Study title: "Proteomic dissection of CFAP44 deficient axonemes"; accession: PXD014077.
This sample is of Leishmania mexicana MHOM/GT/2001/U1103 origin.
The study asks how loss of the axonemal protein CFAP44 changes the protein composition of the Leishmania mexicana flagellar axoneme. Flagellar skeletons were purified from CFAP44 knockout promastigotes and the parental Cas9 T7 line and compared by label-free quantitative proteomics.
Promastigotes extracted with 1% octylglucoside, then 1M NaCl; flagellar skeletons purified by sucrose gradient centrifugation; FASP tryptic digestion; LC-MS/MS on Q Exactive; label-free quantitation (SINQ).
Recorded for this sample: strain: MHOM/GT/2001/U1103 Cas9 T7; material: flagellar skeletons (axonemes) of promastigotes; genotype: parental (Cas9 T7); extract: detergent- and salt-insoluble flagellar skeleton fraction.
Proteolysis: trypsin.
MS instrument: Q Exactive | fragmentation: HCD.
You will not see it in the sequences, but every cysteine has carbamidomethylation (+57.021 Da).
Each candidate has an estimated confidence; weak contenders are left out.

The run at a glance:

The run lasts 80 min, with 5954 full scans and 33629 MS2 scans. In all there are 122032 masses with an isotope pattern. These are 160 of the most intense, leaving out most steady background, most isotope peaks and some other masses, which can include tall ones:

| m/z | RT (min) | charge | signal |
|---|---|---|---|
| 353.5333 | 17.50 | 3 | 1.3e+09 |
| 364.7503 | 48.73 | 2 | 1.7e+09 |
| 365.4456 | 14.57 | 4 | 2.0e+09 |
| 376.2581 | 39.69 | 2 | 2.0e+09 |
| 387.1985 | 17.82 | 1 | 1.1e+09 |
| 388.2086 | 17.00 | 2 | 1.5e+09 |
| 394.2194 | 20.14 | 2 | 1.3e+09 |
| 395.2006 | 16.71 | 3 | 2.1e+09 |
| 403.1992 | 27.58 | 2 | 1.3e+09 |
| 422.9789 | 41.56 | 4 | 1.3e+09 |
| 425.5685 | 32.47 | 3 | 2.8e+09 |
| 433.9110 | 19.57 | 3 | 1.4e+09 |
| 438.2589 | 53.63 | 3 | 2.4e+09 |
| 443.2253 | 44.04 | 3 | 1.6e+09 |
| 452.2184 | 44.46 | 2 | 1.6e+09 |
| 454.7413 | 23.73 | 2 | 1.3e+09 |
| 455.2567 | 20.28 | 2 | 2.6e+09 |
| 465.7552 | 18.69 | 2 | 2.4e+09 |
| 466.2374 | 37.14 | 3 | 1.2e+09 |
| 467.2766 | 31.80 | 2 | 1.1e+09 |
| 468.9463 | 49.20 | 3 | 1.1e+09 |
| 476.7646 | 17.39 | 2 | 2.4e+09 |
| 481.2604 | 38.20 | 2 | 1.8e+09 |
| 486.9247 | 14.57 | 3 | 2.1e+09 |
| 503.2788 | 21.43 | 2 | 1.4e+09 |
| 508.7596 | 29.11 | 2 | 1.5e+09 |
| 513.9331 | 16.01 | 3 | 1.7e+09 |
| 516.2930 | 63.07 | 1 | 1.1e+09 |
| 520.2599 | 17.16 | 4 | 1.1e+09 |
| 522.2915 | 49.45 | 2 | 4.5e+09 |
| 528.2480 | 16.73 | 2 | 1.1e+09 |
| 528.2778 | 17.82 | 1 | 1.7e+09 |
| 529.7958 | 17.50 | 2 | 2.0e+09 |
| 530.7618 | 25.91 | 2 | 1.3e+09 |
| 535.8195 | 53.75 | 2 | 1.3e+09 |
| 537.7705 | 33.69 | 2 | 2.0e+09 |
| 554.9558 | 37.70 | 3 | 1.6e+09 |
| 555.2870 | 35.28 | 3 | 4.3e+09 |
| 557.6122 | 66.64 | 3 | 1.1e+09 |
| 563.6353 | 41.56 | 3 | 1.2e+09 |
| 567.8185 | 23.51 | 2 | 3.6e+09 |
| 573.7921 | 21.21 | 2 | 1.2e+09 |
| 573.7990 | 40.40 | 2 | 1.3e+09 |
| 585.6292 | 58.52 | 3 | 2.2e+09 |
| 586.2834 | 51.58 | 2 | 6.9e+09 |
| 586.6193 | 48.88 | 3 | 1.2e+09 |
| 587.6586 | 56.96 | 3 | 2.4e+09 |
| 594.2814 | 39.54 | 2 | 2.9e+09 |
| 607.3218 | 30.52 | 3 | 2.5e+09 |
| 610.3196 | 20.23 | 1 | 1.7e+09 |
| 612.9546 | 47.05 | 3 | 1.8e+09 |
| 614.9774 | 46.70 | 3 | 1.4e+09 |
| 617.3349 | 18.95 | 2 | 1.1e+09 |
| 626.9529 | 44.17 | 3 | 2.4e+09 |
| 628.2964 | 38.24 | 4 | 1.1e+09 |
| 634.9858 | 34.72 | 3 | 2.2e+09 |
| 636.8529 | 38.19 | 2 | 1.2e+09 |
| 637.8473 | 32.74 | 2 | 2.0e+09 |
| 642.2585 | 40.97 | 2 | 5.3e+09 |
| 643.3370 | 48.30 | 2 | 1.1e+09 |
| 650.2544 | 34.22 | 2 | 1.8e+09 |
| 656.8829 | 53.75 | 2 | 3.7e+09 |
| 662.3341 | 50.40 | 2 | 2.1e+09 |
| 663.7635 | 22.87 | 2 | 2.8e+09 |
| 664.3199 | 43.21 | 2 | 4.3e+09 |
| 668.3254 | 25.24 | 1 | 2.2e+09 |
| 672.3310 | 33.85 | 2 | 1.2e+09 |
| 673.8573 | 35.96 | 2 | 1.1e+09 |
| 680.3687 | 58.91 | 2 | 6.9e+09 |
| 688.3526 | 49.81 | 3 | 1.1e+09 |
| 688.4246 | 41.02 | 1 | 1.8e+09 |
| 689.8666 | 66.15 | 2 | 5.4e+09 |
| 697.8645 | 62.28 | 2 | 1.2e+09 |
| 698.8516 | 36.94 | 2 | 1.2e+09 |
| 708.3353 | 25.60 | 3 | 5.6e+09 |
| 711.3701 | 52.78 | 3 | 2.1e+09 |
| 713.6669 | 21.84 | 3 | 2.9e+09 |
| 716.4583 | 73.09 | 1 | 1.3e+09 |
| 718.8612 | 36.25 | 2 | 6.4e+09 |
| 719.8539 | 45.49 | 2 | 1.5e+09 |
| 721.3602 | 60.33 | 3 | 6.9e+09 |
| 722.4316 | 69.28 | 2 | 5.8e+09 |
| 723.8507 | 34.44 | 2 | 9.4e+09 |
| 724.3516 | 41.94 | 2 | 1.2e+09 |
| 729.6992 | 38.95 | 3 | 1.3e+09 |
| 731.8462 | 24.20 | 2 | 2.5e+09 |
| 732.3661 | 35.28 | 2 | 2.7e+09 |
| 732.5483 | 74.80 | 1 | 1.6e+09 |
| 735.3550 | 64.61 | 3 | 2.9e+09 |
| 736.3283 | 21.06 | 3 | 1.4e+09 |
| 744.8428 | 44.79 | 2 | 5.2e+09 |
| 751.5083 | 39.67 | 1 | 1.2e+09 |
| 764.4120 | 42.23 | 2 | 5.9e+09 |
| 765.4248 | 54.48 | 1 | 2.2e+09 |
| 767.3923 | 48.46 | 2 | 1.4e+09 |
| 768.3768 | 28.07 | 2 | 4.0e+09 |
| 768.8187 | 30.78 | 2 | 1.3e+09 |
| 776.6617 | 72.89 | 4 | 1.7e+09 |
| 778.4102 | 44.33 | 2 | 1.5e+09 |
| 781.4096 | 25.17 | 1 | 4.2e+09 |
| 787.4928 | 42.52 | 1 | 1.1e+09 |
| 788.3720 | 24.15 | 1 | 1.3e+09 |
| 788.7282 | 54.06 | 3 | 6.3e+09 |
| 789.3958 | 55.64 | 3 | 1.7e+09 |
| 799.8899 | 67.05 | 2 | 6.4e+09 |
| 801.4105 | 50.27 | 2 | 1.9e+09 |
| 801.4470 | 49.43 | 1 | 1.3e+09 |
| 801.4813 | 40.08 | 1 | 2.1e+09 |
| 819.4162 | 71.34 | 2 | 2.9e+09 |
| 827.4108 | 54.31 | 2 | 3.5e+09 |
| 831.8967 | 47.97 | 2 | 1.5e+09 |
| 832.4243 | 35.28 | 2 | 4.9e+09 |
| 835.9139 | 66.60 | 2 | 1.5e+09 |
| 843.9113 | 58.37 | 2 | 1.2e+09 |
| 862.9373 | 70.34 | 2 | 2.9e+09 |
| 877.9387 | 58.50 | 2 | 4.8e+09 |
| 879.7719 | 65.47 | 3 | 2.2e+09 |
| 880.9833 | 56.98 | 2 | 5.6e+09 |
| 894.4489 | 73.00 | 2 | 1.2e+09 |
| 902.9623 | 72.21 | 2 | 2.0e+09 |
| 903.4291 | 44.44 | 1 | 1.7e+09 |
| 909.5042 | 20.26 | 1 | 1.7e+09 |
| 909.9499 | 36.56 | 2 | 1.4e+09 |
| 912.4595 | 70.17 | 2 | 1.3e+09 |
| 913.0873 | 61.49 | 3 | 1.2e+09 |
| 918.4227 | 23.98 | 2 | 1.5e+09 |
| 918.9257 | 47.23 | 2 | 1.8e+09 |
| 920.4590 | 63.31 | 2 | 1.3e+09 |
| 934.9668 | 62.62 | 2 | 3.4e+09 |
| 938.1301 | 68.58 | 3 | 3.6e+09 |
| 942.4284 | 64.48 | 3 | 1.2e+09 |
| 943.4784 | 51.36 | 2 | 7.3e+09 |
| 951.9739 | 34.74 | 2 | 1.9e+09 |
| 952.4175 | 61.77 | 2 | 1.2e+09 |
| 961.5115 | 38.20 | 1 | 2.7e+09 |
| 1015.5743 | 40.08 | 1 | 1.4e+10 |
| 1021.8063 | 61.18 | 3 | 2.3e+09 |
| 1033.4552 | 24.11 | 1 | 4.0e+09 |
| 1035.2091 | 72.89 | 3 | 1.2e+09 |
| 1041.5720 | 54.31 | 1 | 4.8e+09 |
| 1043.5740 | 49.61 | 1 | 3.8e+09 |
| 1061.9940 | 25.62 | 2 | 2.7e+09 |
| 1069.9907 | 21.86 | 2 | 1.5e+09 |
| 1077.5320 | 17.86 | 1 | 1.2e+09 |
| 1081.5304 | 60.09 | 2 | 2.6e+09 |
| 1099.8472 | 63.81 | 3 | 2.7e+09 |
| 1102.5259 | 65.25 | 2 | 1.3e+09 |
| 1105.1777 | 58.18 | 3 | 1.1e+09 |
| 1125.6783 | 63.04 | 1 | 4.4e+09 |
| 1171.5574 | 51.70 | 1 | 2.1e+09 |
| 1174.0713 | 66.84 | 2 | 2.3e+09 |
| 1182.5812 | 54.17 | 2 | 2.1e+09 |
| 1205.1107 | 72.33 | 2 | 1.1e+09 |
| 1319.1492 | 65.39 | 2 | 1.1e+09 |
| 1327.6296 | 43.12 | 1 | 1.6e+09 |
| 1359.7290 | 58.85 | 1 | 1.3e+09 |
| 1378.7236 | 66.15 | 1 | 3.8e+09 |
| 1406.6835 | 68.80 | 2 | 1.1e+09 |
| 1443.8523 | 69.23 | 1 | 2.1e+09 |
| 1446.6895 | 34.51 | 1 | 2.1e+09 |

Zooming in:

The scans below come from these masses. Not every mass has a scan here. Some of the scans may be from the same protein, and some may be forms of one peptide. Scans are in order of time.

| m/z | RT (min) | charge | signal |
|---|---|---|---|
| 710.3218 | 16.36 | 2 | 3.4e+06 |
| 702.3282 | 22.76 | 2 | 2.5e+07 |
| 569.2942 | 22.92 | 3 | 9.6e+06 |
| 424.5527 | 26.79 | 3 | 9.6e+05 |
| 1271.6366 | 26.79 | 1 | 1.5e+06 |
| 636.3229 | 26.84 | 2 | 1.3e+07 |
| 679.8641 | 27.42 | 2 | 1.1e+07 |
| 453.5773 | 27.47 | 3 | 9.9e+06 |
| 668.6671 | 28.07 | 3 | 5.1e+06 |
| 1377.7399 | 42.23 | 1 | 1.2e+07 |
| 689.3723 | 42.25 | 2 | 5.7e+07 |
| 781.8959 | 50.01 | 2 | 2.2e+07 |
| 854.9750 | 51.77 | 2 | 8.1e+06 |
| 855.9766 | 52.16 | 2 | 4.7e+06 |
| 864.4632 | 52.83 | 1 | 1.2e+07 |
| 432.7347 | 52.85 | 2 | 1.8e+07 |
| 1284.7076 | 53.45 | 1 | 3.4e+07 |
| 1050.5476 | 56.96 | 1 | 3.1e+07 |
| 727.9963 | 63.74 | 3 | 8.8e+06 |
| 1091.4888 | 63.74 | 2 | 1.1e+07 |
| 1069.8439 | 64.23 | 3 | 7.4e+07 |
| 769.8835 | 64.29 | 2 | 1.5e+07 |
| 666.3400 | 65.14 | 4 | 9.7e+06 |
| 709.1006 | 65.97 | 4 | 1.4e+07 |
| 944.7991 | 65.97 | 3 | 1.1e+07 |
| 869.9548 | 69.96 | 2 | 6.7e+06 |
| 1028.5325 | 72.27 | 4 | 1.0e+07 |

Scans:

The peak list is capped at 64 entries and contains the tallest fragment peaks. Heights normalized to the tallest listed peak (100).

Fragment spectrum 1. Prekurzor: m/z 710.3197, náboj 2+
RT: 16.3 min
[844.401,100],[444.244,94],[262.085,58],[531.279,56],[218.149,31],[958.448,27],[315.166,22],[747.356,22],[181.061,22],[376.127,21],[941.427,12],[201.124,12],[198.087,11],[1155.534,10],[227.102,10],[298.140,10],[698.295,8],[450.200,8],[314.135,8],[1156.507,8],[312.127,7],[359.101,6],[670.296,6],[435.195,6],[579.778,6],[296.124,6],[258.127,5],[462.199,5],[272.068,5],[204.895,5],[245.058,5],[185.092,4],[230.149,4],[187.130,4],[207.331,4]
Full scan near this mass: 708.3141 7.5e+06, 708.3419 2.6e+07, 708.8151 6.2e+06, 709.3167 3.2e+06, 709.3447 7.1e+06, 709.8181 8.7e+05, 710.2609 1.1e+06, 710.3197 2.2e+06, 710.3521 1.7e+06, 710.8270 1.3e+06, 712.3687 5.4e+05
Assigned peaks:
185.092,PS internal
201.124,b2
218.149,y2
227.102,PE internal
262.085,NM[Oxidation] internal
296.124,PSE-H2O internal
298.140,b3-NH3
314.135,PSE internal
315.166,b3
376.127,NM[Oxidation]N internal
444.244,y4
462.199,b4
531.279,y5
747.356,y7
844.401,y8
941.427,y9-NH3
958.448,y9
1155.534,y11-CH4SO
Proposed peptide: TVNM[Oxidation]NPSESPEAK
Confidence in the match: 90%
Runners-up: none
Source protein: Small GTP-binding protein Rab11 (LMXM_10_0910, E9ANA1)

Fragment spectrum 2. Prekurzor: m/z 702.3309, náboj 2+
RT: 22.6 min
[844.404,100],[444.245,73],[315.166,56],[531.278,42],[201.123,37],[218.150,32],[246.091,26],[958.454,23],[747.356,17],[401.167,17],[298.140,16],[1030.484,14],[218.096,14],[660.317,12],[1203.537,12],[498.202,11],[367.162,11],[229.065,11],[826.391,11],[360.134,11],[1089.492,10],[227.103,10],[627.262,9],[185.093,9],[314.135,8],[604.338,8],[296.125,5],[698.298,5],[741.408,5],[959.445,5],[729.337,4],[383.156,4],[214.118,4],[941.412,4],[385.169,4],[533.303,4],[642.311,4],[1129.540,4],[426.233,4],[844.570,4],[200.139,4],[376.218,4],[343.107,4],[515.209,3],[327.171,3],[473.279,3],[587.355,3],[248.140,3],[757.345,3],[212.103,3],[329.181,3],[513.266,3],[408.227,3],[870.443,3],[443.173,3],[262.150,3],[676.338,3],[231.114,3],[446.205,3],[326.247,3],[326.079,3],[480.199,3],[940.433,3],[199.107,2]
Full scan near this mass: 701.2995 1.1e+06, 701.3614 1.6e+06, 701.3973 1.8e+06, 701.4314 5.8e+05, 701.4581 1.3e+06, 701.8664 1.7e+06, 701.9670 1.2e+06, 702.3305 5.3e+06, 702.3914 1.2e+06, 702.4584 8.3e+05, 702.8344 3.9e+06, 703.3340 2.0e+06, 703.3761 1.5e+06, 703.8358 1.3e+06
Against scan 1, the neutral mass is about 15.98 Da lighter. The peaks in common include that scan's b2, b3, y2, y4, y5, y7, y8 and y9.
Assigned peaks:
185.093,PS internal
199.107,PE-CO internal
200.139,y2-H2O
201.123,b2
212.103,NP internal
214.118,VN internal
218.096,NM-CO internal
218.150,y2
227.103,PE internal
246.091,NM internal
296.125,PSE-H2O internal
298.140,b3-NH3
314.135,PSE internal
315.166,b3
329.181,y3-H2O
360.134,NMN internal
385.169,SPEA internal
401.167,PSES internal
426.233,y4-H2O
444.245,y4
446.205,b4
513.266,y5-H2O
531.278,y5
627.262,PSESPE internal
642.311,y6-H2O
660.317,y6
729.337,y7-H2O
747.356,y7
826.391,y8-H2O
844.404,y8
940.433,y9-H2O
941.412,y9-NH3
958.454,y9
1089.492,y10
1203.537,y11
Proposed peptide: TVNMNPSESPEAK
Confidence in the match: 99%
Runners-up: none
Source protein: Small GTP-binding protein Rab11 (LMXM_10_0910, E9ANA1)

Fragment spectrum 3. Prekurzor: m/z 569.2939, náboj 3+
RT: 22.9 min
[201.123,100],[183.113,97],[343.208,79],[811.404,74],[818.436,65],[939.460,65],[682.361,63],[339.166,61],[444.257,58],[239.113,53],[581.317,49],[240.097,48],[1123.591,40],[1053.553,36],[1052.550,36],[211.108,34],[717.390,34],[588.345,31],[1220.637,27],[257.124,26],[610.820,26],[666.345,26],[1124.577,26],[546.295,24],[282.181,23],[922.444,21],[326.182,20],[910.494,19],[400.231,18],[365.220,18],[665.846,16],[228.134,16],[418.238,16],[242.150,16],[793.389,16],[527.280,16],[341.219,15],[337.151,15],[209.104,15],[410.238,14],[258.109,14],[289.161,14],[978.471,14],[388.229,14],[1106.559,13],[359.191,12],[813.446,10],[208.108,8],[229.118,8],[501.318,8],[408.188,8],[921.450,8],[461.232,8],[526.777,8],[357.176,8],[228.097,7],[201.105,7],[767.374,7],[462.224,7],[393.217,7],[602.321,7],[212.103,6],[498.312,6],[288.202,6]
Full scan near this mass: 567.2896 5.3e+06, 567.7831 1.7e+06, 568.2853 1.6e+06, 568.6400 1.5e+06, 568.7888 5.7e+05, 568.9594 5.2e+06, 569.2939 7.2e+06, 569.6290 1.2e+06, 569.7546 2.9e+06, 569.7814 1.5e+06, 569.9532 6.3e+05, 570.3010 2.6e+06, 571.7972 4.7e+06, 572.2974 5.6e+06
Assigned peaks:
201.123,a2
211.108,b2-H2O
228.134,VQ internal
229.118,b2
239.113,TH internal
240.097,QE-H2O internal
242.150,LQ internal
257.124,QQ internal
258.109,QE internal
282.181,PAL internal
326.182,y3-NH3
339.166,b3-H2O
343.208,y3
357.176,b3
410.238,QPAL internal
444.257,y4
461.232,y8-H2O++
526.777,y9++
527.280,y9++ isotope
581.317,y5
610.820,y11++
665.846,y12-H2O++
666.345,y12-NH3++
682.361,y6
793.389,y7-H2O
811.404,y7
921.450,y8-H2O
922.444,y8-NH3
939.460,y8
1052.550,y9
1053.553,y9 isotope
1106.559,b10-H2O
1123.591,y10
1220.637,y11
Proposed peptide: EVQQPALQETHTPAR at M+1
Confidence in the match: 99%
Runners-up: none
Source protein: Protein kinase (LMXM_19_0140, E9ARW5)

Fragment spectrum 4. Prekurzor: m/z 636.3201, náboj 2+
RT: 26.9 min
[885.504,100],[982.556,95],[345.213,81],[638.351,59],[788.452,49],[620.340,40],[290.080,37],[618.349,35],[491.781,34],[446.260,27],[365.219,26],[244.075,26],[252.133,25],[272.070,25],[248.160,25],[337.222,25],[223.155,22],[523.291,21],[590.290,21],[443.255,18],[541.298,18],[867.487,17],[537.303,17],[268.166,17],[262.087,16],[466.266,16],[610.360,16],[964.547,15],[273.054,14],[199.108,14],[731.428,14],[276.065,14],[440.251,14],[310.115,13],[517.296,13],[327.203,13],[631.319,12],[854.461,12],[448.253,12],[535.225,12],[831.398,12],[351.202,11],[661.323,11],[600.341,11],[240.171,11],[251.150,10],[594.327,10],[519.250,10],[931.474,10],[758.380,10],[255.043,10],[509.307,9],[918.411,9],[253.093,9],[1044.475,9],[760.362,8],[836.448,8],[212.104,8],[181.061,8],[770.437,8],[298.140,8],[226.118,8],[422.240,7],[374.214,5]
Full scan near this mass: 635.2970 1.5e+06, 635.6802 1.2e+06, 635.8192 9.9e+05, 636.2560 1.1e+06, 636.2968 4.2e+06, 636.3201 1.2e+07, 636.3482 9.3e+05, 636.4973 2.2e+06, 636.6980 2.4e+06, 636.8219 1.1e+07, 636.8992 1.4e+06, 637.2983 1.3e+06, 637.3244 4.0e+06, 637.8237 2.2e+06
Assigned peaks:
199.108,TP internal
248.160,y2
252.133,PPG internal
262.087,a2
268.166,PGI internal
272.070,b2-H2O
290.080,b2
327.203,y3-H2O
345.213,y3
365.219,PPGI internal
440.251,PGITA internal
443.255,y9++
446.260,y4
466.266,PPGIT internal
491.781,y10++
517.296,y5
537.303,PPGITA internal
541.298,PGITAT internal
618.349,y6
731.428,y7
770.437,y8-H2O
788.452,y8
867.487,y9-H2O
885.504,y9
964.547,y10-H2O
982.556,y10
Proposed peptide: ECPPGITATPTK
Confidence in the match: 99%
Runners-up: none
Source protein: Ubiquitin-conjugating enzyme e2 (LMXM_04_0680, E9AK51)

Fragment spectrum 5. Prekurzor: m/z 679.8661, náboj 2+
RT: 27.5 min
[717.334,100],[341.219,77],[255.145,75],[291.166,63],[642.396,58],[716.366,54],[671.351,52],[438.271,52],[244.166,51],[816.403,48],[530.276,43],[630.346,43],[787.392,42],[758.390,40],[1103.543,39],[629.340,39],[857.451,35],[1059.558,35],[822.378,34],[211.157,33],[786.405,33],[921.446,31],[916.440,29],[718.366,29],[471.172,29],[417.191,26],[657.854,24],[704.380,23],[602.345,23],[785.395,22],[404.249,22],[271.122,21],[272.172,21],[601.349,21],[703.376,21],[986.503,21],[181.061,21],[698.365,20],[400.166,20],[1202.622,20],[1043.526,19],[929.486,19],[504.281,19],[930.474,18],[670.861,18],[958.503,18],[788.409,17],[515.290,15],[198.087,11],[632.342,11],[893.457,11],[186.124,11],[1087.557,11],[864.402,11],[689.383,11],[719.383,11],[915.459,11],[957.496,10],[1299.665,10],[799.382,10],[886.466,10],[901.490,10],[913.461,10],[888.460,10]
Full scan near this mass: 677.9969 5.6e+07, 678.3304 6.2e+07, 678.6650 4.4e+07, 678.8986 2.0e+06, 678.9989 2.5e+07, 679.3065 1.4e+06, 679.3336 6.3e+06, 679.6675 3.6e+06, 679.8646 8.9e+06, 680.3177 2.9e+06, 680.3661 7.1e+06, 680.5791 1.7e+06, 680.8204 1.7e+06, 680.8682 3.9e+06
Assigned peaks:
255.145,y2-NH3
272.172,y2
642.396,y6
670.861,precursor-H2O++
671.351,precursor-NH3++
717.334,b6
788.409,a7
799.382,b7-NH3
816.403,b7
901.490,a8
929.486,b8
986.503,b9
1059.558,a10
1087.557,b10
1103.543,y10
1202.622,y11
Proposed peptide: RVVCSDVIGTPR
Confidence in the match: 99%
Runners-up: none
Source protein: Protein kinase (LMXM_19_0140, E9ARW5)

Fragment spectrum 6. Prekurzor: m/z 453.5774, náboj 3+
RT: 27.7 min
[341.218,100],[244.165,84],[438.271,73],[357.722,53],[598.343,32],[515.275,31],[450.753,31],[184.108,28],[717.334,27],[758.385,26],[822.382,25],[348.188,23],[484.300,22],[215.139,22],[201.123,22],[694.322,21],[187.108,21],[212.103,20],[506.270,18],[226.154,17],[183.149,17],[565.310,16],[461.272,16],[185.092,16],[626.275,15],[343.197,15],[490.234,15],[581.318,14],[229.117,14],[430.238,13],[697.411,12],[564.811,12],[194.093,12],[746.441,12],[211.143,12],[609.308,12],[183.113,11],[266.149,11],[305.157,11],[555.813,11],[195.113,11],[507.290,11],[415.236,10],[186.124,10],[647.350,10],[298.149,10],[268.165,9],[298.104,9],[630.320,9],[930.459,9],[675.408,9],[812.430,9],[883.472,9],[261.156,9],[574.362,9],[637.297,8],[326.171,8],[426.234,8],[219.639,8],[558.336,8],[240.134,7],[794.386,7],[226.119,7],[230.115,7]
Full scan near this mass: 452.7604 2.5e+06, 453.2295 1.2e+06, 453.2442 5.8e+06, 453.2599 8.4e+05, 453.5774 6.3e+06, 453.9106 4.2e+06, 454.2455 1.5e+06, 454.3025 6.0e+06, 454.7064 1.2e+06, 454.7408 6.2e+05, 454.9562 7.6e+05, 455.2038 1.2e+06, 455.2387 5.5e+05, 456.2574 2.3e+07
Assigned peaks:
430.238,y4
515.275,b4
717.334,b6
Proposed peptide: RVVCSDVIGTPR
Confidence in the match: 70%
Runners-up: none
Source protein: Protein kinase (LMXM_19_0140, E9ARW5), if the peptide is right

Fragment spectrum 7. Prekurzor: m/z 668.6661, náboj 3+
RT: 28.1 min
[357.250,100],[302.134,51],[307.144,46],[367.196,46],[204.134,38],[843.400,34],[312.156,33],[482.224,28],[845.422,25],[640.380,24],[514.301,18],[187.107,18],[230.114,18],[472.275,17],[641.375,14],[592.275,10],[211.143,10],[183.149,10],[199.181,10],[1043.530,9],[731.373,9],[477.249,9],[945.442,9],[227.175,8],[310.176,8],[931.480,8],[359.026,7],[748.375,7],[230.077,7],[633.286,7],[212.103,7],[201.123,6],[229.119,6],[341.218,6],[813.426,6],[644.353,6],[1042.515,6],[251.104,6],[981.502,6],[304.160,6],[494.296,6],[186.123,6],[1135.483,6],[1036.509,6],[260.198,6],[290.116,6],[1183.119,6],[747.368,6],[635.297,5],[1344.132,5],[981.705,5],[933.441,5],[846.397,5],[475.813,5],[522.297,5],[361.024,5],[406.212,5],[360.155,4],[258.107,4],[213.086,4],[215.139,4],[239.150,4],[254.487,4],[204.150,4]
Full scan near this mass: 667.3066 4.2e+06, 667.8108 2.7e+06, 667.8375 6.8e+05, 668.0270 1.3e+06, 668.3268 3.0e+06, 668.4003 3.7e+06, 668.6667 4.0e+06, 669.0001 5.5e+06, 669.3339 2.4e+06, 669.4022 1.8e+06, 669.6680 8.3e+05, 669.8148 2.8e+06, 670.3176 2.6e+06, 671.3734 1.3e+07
Assigned peaks:
212.103,b2-H2O
213.086,b2-NH3
230.114,b2
290.116,y2-NH3
307.144,y2
406.212,y3
477.249,y4
592.275,y5
843.400,b7
945.442,y8-NH3
Proposed peptide: TQQVRDDAKQELDAVCK
Confidence in the match: 90%
Runners-up: none
Source protein: Centrosomal protein POC5 (LMXM_36_2690, E9AT47)

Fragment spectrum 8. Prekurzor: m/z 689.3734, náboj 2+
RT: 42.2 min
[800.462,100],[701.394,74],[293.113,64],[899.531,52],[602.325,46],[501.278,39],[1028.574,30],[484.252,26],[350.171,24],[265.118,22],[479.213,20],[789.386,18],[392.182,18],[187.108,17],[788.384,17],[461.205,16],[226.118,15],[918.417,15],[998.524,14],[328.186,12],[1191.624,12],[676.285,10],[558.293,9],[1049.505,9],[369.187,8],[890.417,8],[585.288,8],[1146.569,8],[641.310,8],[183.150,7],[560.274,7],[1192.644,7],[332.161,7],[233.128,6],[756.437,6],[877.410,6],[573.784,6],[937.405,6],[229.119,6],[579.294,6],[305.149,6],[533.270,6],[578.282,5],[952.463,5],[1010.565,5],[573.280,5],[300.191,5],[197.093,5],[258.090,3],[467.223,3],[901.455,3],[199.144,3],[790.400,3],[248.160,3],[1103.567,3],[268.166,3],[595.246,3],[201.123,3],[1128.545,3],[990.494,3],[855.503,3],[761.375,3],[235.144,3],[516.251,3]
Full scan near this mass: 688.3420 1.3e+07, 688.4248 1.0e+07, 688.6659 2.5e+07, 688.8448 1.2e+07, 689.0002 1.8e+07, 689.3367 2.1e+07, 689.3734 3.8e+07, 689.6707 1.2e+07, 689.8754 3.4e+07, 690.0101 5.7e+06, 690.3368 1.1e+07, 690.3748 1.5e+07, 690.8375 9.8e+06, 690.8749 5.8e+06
Assigned peaks:
187.108,b2
199.144,VV internal
201.123,VT internal
226.118,PQ internal
229.119,EV internal
265.118,YE-CO internal
293.113,YE internal
300.191,VVT internal
328.186,EVV internal
332.161,b3-H2O
350.171,b3
392.182,VYE internal
461.205,b4-H2O
479.213,b4
484.252,y4-NH3
501.278,y4
560.274,b5-H2O
578.282,b5
602.325,y5
701.394,y6
800.462,y7
899.531,y8
1010.565,y9-H2O
1028.574,y9
Proposed peptide: SVYEVVVTPQTR
Confidence in the match: 99%
Runners-up: none
Source protein: Small GTP-binding protein Rab11 (LMXM_10_0910, E9ANA1)

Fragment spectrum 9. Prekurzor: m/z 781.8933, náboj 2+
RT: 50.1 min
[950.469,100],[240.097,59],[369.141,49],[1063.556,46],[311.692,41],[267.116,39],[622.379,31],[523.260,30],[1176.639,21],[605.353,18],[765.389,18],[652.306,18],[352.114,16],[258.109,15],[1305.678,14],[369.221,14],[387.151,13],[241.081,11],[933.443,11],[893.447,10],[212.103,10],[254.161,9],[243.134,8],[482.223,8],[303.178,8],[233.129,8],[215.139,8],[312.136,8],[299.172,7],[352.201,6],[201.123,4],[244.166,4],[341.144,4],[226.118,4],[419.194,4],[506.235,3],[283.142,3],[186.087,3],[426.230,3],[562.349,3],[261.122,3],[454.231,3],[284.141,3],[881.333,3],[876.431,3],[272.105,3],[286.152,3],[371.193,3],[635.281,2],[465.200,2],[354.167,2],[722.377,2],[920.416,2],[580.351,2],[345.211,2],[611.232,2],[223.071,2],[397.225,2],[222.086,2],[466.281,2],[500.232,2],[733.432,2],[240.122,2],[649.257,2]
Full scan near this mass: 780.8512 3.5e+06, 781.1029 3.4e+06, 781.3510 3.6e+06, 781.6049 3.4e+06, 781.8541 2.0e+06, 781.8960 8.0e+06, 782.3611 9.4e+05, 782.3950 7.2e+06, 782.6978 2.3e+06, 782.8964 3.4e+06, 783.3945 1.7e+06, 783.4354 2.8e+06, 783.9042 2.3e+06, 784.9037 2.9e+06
Assigned peaks:
186.087,GQ internal
215.139,EL-CO internal
240.097,b2-H2O
241.081,b2-NH3
243.134,EL internal
258.109,b2
286.152,y2-NH3
299.172,LGQ internal
303.178,y2
369.141,b3-H2O
371.193,QEL internal
387.151,b3
482.223,b4-H2O
500.232,b4
506.235,y4-NH3
523.260,y4
635.281,y5-NH3
652.306,y5
765.389,y6
893.447,y7
933.443,y8-NH3
950.469,y8
1063.556,y9
1176.639,y10
1305.678,y11
Proposed peptide: EQELLGQIEGYQR
Confidence in the match: 99%
Runners-up: none
Source protein: Centrosomal protein POC5 (LMXM_36_2690, E9AT47)

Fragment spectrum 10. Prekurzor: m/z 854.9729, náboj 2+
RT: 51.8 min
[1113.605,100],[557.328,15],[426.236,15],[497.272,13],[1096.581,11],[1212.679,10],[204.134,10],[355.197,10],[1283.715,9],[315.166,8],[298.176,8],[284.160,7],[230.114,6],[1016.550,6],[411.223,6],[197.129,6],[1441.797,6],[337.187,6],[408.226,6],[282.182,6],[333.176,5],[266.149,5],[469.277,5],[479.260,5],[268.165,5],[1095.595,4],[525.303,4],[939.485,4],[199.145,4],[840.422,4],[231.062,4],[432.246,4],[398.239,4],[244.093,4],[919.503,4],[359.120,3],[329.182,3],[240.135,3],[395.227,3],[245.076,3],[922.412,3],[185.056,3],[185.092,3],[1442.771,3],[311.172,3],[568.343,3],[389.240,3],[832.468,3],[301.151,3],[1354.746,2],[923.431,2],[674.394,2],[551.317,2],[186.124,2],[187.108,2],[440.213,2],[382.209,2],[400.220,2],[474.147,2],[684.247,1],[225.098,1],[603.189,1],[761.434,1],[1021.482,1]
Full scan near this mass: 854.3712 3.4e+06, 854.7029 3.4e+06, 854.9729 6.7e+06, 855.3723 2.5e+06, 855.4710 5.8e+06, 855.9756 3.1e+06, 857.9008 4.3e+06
Assigned peaks:
185.092,PS internal
187.108,VS internal
197.129,PV internal
230.114,SAA internal
266.149,PVS-H2O internal
268.165,b3
284.160,PVS internal
329.182,VSAA internal
337.187,b4-H2O
355.197,b4
398.239,a5
408.226,b5-H2O
426.236,b5
440.213,PPSAS internal
469.277,a6
479.260,b6-H2O
497.272,b6
525.303,PVSAAV internal
674.394,y6
761.434,y7
832.468,y8
919.503,y9
1016.550,y10
1095.595,y11-H2O
1096.581,y11-NH3
1113.605,y11
1212.679,y12
1283.715,y13
1354.746,y14
1441.797,y15
Proposed peptide: APVSAAVPPSASGPFVVR
Confidence in the match: 99%
Runners-up: none
Source protein: Centrosomal protein POC5 (LMXM_36_2690, E9AT47)
Likely also present: VVDDQDEVDDWSHVCGCIVEGK (3+), giving b2 199.145, y2 204.134, y3 333.176, y4 432.246, y8 922.412, y9 1021.482

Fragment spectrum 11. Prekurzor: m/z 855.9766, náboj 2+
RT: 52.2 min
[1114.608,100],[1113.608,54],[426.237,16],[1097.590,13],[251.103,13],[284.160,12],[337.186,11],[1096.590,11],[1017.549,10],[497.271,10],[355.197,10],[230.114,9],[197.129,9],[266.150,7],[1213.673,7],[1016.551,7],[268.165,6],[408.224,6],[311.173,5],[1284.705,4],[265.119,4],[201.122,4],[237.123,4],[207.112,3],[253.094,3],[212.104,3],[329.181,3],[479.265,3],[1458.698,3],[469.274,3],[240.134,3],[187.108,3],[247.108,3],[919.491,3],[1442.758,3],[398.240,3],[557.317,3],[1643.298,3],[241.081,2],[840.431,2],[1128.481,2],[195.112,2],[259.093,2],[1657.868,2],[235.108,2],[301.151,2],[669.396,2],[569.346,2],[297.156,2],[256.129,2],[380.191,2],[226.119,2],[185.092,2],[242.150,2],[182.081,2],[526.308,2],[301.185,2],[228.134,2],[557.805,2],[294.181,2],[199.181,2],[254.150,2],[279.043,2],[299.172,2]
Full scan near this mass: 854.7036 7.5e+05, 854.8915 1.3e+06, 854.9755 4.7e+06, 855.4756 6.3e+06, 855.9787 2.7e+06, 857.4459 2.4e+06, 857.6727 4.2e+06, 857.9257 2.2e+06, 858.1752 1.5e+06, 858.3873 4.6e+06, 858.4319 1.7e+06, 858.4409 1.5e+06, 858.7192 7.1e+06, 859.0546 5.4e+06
Assigned peaks:
212.104,SAA-H2O internal
230.114,SAA internal
242.150,AAV internal
256.129,PSA internal
266.150,PVS-H2O internal
268.165,b3
284.160,PVS internal
294.181,VPP internal
329.181,VSAA internal
337.186,b4-H2O
355.197,b4
398.240,a5
408.224,b5-H2O
426.237,b5
469.274,a6
479.265,b6-H2O
497.271,b6
919.491,y9
1016.551,y10
1017.549,b12-H2O
1096.590,y11-NH3
1097.590,y11-NH3 isotope
1113.608,y11
1114.608,y11 isotope
Proposed peptide: APVSAAVPPSASGPFVVR at M+2
Confidence in the match: 90%
Runners-up: none
Source protein: Centrosomal protein POC5 (LMXM_36_2690, E9AT47)

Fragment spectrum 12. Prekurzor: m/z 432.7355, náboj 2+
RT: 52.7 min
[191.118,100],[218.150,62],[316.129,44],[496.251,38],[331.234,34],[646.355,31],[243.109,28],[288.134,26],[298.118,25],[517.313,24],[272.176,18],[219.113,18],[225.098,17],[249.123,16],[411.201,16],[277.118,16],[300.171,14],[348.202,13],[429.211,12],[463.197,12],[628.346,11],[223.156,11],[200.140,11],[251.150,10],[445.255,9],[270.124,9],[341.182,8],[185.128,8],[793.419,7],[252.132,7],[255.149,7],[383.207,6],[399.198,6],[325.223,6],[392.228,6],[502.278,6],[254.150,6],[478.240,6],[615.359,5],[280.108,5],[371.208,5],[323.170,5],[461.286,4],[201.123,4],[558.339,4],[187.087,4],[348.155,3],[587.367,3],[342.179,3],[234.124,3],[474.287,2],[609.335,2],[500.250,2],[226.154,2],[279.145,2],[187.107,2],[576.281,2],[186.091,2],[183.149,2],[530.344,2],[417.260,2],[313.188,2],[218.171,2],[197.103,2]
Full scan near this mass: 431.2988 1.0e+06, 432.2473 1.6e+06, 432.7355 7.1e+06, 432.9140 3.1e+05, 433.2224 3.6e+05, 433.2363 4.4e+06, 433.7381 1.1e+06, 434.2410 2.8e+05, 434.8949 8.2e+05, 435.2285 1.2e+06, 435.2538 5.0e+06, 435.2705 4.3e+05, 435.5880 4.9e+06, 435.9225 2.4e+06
Assigned peaks:
191.118,a2
200.140,y2-H2O
201.123,y2-NH3
218.150,y2
219.113,b2
331.234,y3
348.155,b3
371.208,WLA internal
411.201,EWL-H2O internal
429.211,EWL internal
463.197,FEW internal
500.250,EWLA internal
517.313,y4
576.281,FEWL internal
628.346,y5-H2O
646.355,y5
793.419,y6
Proposed peptide: AFEWLAK
Confidence in the match: 99%
Runners-up: none
Source protein: Small GTP-binding protein Rab11 (LMXM_10_0910, E9ANA1)

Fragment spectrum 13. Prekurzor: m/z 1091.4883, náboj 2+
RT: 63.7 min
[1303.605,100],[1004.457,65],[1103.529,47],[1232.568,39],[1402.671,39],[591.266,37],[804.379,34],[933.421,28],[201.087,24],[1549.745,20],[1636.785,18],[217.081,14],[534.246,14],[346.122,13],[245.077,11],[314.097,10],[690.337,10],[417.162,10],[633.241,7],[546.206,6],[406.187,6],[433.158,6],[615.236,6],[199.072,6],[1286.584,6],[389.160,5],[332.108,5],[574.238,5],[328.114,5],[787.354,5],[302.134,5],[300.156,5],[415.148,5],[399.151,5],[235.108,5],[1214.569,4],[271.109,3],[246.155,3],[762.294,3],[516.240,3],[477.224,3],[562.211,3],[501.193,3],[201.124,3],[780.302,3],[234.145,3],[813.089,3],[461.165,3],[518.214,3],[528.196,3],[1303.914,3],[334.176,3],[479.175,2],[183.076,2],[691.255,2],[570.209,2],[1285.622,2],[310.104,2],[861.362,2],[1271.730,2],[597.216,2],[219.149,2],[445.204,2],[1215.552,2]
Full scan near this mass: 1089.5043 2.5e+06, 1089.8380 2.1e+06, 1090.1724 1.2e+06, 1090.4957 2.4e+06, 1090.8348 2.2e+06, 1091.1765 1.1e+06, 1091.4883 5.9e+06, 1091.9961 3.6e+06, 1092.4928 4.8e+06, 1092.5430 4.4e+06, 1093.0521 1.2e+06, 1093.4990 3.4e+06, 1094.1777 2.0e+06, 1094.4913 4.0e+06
Assigned peaks:
183.076,b2-H2O
199.072,TD-H2O internal
201.087,b2
217.081,TD internal
235.108,SF internal
245.077,DE internal
246.155,y2
300.156,VAE internal
302.134,b3
314.097,DES-H2O internal
328.114,ETD-H2O internal
332.108,DES internal
334.176,SFV internal
346.122,ETD internal
389.160,y3-NH3
399.151,b4-H2O
406.187,y3
417.162,b4
433.158,TDES internal
477.224,y4
479.175,DESF internal
528.196,b5-H2O
534.246,y5
546.206,b5
574.238,y6-NH3
591.266,y6
633.241,b6
690.337,y7
762.294,b7-H2O
780.302,b7
787.354,y8-NH3
804.379,y8
861.362,b8-H2O
933.421,y9
1004.457,y10
1103.529,y11
1214.569,y12-H2O
1215.552,y12-NH3
1232.568,y12
1286.584,y13-NH3
1303.605,y13
1402.671,y14
1549.745,y15
1636.785,y16
Proposed peptide: AETDESFVAEVAENVGGACAR
Confidence in the match: 99%
Runners-up: none
Source protein: Centrosomal protein POC5 (LMXM_36_2690, E9AT47)

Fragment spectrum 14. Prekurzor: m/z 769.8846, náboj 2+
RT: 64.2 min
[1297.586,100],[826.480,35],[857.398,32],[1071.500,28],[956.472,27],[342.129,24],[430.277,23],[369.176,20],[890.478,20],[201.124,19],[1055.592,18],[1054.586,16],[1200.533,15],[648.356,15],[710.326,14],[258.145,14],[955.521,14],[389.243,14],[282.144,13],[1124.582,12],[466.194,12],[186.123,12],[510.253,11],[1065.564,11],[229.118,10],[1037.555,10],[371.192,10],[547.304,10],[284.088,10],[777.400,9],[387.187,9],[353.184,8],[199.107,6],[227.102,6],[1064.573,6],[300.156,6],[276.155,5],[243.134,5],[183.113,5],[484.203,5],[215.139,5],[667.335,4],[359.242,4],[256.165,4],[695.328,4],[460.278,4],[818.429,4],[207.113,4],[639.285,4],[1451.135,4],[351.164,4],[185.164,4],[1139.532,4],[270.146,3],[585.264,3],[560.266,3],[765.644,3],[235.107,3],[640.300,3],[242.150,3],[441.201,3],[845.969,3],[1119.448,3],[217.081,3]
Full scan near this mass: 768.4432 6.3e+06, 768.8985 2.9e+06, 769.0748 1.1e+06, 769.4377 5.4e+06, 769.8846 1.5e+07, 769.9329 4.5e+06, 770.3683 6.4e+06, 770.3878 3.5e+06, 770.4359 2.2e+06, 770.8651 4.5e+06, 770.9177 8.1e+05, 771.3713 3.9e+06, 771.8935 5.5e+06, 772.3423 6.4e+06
Assigned peaks:
217.081,a2
258.145,y2-H2O
276.155,y2
284.088,b3-H2O
389.243,y3
460.278,y4
484.203,b5-H2O
547.304,y5
648.356,y6
777.400,y7
890.478,y8
1037.555,y9
1124.582,y10
Proposed peptide: EN[Deamidated]GLSFLETSALEK
Confidence in the match: 90%
Runners-up: none
Source protein: Small GTP-binding protein Rab11 (LMXM_10_0910, E9ANA1)

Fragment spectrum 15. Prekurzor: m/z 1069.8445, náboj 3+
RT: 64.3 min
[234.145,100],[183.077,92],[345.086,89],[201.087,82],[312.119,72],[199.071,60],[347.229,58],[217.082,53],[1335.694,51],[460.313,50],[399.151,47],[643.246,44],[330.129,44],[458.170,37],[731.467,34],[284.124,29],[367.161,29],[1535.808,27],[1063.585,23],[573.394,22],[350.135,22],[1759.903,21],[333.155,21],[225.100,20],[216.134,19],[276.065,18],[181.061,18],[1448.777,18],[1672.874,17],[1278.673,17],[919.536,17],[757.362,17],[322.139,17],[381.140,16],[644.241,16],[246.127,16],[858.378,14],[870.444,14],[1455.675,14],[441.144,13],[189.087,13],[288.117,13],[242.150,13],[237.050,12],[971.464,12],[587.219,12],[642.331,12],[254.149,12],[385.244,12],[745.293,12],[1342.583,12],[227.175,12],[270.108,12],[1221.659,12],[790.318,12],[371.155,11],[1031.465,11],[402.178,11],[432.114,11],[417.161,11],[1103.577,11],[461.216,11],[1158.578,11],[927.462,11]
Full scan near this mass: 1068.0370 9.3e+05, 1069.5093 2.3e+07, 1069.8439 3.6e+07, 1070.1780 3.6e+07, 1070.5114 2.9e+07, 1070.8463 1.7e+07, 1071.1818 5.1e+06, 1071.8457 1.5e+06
Assigned peaks: -
Proposed peptide: no confident match

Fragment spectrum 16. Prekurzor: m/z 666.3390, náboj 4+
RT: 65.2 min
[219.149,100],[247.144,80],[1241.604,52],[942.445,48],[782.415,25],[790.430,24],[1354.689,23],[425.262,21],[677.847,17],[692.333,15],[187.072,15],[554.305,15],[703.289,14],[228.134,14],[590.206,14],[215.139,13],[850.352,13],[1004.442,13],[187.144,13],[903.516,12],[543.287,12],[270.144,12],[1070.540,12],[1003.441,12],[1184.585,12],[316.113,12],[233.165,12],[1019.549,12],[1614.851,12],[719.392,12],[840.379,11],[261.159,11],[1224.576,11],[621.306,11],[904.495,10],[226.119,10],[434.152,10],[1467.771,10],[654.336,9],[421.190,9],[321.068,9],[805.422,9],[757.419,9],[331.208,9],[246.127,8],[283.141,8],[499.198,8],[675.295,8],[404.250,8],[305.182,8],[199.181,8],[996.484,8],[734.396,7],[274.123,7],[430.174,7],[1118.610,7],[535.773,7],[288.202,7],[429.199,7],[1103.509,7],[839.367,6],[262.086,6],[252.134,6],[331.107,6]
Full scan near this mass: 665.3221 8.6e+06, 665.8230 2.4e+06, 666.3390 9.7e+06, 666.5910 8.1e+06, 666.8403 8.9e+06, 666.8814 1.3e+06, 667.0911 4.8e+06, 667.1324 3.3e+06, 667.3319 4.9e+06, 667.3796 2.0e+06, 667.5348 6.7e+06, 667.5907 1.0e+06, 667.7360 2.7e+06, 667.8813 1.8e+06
Assigned peaks:
219.149,a2
233.165,IF-CO internal
246.127,CI-CO internal
247.144,b2
252.134,PAT-H2O internal
261.159,IF internal
262.086,TC internal
270.144,PAT internal
274.123,CI internal
288.202,y2
321.068,CC internal
421.190,CIF internal
425.262,y3
430.174,PATC internal
434.152,CCI internal
535.773,y8++
554.305,y4
590.206,PATCC internal
621.306,y10++
677.847,y11++
703.289,PATCCI internal
734.396,y12++
782.415,y6
942.445,y7
1070.540,y8
1184.585,y9
1224.576,y10-NH3
1241.604,y10
1354.689,y11
1467.771,y12
1614.851,y13
Proposed peptide: VFVPATCCIFLIGNKCDLEHLR
Confidence in the match: 99%
Runners-up: none
Source protein: Small GTP-binding protein Rab11 (LMXM_10_0910, E9ANA1)

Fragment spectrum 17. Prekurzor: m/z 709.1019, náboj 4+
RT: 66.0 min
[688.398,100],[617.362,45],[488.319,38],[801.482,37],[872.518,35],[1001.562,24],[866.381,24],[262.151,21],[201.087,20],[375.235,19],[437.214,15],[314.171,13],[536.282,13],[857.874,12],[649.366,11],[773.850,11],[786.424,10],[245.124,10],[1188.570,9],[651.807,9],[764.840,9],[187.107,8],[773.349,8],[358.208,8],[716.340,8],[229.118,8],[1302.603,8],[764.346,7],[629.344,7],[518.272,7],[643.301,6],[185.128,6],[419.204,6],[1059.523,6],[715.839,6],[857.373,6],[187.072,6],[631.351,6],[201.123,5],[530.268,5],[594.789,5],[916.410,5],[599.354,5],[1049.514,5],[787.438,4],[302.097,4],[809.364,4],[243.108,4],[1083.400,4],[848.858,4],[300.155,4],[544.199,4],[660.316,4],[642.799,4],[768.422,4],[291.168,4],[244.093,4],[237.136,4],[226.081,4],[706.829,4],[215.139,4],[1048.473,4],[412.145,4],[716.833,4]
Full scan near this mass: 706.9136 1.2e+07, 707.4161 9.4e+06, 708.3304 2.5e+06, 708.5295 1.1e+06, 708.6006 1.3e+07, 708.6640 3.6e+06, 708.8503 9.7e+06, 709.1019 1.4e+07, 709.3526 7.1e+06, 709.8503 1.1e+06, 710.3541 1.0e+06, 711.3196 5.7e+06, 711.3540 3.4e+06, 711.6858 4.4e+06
Assigned peaks:
185.128,AI internal
187.072,DA internal
201.087,b2
201.123,LS internal
226.081,EN-H2O internal
229.118,VE internal
237.136,VH internal
243.108,NQ internal
244.093,EN internal
245.124,y2-NH3
262.151,y2
300.155,b3
302.097,DAD internal
314.171,EAI internal
358.208,y3-NH3
375.235,y3
419.204,b4-H2O
437.214,b4
488.319,y4
518.272,b5-H2O
530.268,b10++
536.282,b5
594.789,b11++
599.354,y5-H2O
617.362,y5
631.351,b6-H2O
642.799,b12-H2O++
643.301,b12-H2O++ isotope
649.366,b6
651.807,b12++
688.398,y6
706.829,b13-H2O++
715.839,b13++
716.340,b13++ isotope
764.346,b14-H2O++
764.840,b14-NH3++
768.422,b7-H2O
773.349,b14++
773.850,b14++ isotope
786.424,b7
801.482,y7
857.373,b16-H2O++
857.874,b16-NH3++
866.381,b16++
872.518,y8
1001.562,y9
1059.523,b10
1188.570,b11
1302.603,b12
Proposed peptide: EAVHVLHGSEENQDADVEAIAEILSR at M+2
Confidence in the match: 99%
Runners-up: none
Source protein: Centrosomal protein POC5 (LMXM_36_2690, E9AT47)

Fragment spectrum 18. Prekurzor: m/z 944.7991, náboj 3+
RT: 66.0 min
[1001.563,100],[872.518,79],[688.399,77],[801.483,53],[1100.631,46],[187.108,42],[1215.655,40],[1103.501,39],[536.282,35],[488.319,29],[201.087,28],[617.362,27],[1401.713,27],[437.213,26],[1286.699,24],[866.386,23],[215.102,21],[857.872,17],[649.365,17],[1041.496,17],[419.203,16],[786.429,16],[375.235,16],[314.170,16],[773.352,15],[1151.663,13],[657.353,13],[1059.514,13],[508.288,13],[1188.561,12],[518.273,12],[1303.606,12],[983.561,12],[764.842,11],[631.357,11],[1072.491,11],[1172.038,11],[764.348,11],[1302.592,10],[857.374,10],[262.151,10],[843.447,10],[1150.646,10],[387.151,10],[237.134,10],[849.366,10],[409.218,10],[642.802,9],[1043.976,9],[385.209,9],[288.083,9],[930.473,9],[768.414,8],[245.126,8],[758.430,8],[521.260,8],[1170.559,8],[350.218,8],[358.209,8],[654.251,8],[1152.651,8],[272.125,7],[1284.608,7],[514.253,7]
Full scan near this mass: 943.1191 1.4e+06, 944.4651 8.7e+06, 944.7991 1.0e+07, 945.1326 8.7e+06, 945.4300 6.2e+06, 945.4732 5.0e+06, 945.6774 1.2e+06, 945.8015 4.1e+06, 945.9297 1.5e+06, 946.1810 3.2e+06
Assigned peaks:
187.108,DV-CO internal
201.087,b2
215.102,DV internal
237.134,VH internal
245.126,y2-NH3
262.151,y2
314.170,EAI internal
350.218,HVL internal
358.209,y3-NH3
375.235,y3
385.209,EAIA internal
409.218,a4
419.203,b4-H2O
437.213,b4
488.319,y4
508.288,a5
518.273,b5-H2O
521.260,b10-H2O++
536.282,b5
617.362,y5
631.357,b6-H2O
642.802,b12-H2O++
649.365,b6
688.399,y6
758.430,a7
764.348,b14-H2O++
764.842,b14-NH3++
768.414,b7-H2O
773.352,b14++
786.429,b7
801.483,y7
843.447,b8
857.374,b16-H2O++
857.872,b16-NH3++
866.386,b16++
872.518,y8
930.473,b9
983.561,y9-H2O
1001.563,y9
1059.514,b10
1072.491,b20++
1100.631,y10
1170.559,b11-H2O
1188.561,b11
1215.655,y11
1284.608,b12-H2O
1286.699,y12
1401.713,y13
Proposed peptide: EAVHVLHGSEENQDADVEAIAEILSR at M+1
Confidence in the match: 99%
Runners-up: none
Source protein: Centrosomal protein POC5 (LMXM_36_2690, E9AT47)

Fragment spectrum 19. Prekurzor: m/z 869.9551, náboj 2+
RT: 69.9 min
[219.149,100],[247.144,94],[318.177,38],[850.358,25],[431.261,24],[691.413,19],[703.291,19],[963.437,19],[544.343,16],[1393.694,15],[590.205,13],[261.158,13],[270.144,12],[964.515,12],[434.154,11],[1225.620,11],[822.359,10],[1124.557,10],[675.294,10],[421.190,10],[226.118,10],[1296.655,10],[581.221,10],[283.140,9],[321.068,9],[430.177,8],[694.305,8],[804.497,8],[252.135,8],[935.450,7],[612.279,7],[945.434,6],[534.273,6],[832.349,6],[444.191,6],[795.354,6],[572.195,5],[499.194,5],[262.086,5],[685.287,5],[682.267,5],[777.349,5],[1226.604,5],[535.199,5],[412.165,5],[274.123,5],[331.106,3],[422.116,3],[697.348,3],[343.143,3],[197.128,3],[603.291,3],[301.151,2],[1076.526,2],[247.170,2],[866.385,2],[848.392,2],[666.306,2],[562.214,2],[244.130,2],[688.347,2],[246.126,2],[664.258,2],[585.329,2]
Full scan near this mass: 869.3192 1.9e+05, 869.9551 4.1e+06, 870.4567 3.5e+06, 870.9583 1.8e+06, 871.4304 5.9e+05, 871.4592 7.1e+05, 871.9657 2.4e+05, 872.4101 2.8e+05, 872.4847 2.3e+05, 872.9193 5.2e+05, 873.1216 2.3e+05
Relative to scan 16, this peptide measures about 923.43 Da lighter. The peaks in common include that scan's b2. Shifted by that mass: scan 16's y9 to 261.158 (y2 here), y10 to 318.177 (y3 here), y11 to 431.261 (y4 here), y12 to 544.343 (y5 here), y13 to 691.413 (y6 here).
Assigned peaks:
197.128,VP internal
219.149,a2
244.130,y2-NH3
246.126,CI-CO internal
247.144,b2
252.135,PAT-H2O internal
261.158,y2
262.086,TC internal
270.144,PAT internal
274.123,CI internal
301.151,y3-NH3
318.177,y3
321.068,CC internal
421.190,CIF internal
422.116,TCC internal
430.177,PATC internal
431.261,y4
434.154,CCI internal
534.273,CIFL internal
535.199,TCCI internal
544.343,y5
581.221,CCIF internal
590.205,PATCC internal
688.347,y12-H2O++
691.413,y6
697.348,y12++
703.291,PATCCI internal
804.497,y7
1124.557,y9
1393.694,y12
Proposed peptide: VFVPATCCIFLIGNK
Confidence in the match: 99%
Runners-up: none
Source protein: Small GTP-binding protein Rab11 (LMXM_10_0910, E9ANA1)

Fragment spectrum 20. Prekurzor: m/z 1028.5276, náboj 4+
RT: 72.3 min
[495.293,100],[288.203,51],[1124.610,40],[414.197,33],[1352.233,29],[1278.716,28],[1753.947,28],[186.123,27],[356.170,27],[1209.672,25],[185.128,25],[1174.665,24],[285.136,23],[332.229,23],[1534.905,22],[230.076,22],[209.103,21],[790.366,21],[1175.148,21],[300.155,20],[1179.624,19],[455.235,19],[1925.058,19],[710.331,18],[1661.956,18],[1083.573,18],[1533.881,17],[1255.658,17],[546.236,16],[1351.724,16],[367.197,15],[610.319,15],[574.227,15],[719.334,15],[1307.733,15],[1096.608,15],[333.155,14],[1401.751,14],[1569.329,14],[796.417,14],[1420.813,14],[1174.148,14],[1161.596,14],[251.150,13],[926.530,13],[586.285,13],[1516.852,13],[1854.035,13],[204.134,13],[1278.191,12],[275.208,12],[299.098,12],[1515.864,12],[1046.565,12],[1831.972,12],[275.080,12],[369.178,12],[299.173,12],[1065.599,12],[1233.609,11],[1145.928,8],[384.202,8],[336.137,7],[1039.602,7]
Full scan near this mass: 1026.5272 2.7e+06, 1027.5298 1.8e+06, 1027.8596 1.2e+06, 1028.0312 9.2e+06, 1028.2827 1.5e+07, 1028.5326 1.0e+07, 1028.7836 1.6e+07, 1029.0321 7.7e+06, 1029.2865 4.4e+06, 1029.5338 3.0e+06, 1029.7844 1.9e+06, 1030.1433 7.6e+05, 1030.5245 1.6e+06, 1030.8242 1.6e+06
Assigned peaks: -
Proposed peptide: none found

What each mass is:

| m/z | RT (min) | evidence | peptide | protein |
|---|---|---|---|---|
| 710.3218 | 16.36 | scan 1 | TVNM[Oxidation]NPSESPEAK | Small GTP-binding protein Rab11 (E9ANA1) |
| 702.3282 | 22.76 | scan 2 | TVNMNPSESPEAK | Small GTP-binding protein Rab11 (E9ANA1) |
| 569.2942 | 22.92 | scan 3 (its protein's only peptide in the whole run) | EVQQPALQETHTPAR at M+1 | Protein kinase (E9ARW5) (rests on one peptide) |
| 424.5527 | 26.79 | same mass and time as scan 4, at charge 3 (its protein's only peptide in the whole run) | ECPPGITATPTK | Ubiquitin-conjugating enzyme e2 (E9AK51) (rests on one peptide) |
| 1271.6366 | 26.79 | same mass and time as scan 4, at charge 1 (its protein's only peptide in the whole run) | ECPPGITATPTK | Ubiquitin-conjugating enzyme e2 (E9AK51) (rests on one peptide) |
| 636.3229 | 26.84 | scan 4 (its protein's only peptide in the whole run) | ECPPGITATPTK | Ubiquitin-conjugating enzyme e2 (E9AK51) (rests on one peptide) |
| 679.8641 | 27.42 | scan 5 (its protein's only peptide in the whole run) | RVVCSDVIGTPR | Protein kinase (E9ARW5) (rests on one peptide) |
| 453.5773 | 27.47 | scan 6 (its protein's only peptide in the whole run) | RVVCSDVIGTPR (uncertain) | Protein kinase (E9ARW5), if the peptide is right (rests on one peptide) |
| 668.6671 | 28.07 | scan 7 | TQQVRDDAKQELDAVCK | Centrosomal protein POC5 (E9AT47) |
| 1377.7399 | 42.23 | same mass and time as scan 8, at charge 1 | SVYEVVVTPQTR | Small GTP-binding protein Rab11 (E9ANA1) |
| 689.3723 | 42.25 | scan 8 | SVYEVVVTPQTR | Small GTP-binding protein Rab11 (E9ANA1) |
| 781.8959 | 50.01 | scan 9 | EQELLGQIEGYQR | Centrosomal protein POC5 (E9AT47) |
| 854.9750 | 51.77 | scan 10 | APVSAAVPPSASGPFVVR | Centrosomal protein POC5 (E9AT47) |
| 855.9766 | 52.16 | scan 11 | APVSAAVPPSASGPFVVR at M+2 | Centrosomal protein POC5 (E9AT47) |
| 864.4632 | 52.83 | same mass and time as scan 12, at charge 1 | AFEWLAK | Small GTP-binding protein Rab11 (E9ANA1) |
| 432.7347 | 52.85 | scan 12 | AFEWLAK | Small GTP-binding protein Rab11 (E9ANA1) |
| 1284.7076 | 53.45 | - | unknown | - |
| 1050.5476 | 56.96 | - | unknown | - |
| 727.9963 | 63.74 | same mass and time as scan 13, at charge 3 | AETDESFVAEVAENVGGACAR | Centrosomal protein POC5 (E9AT47) |
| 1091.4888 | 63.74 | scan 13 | AETDESFVAEVAENVGGACAR | Centrosomal protein POC5 (E9AT47) |
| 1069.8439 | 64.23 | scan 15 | unknown | - |
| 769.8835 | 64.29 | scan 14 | EN[Deamidated]GLSFLETSALEK | Small GTP-binding protein Rab11 (E9ANA1) |
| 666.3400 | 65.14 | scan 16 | VFVPATCCIFLIGNKCDLEHLR | Small GTP-binding protein Rab11 (E9ANA1) |
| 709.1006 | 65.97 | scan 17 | EAVHVLHGSEENQDADVEAIAEILSR at M+2 | Centrosomal protein POC5 (E9AT47) |
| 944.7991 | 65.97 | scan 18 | EAVHVLHGSEENQDADVEAIAEILSR at M+1 | Centrosomal protein POC5 (E9AT47) |
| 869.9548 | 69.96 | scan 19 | VFVPATCCIFLIGNK | Small GTP-binding protein Rab11 (E9ANA1) |
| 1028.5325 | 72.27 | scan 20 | unknown | - |

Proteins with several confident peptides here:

- Scans 1, 2, 8, 12, 14, 16 and 19: 6 peptides of Small GTP-binding protein Rab11 (LMXM_10_0910, E9ANA1). These scans cover residues 107-128, 141-154, 160-178 and 190-202 of its 208 residues.
- Scans 3 and 5: 2 peptides of Protein kinase (LMXM_19_0140, E9ARW5). These scans cover residues 220-231 and 389-403 of its 626 residues. Scan 6 may belong here too.
- Scans 7, 9, 10, 11, 13, 17 and 18: 5 peptides of Centrosomal protein POC5 (LMXM_36_2690, E9AT47). These scans cover residues 6-26, 43-59, 166-178, 208-233 and 292-309 of its 339 residues.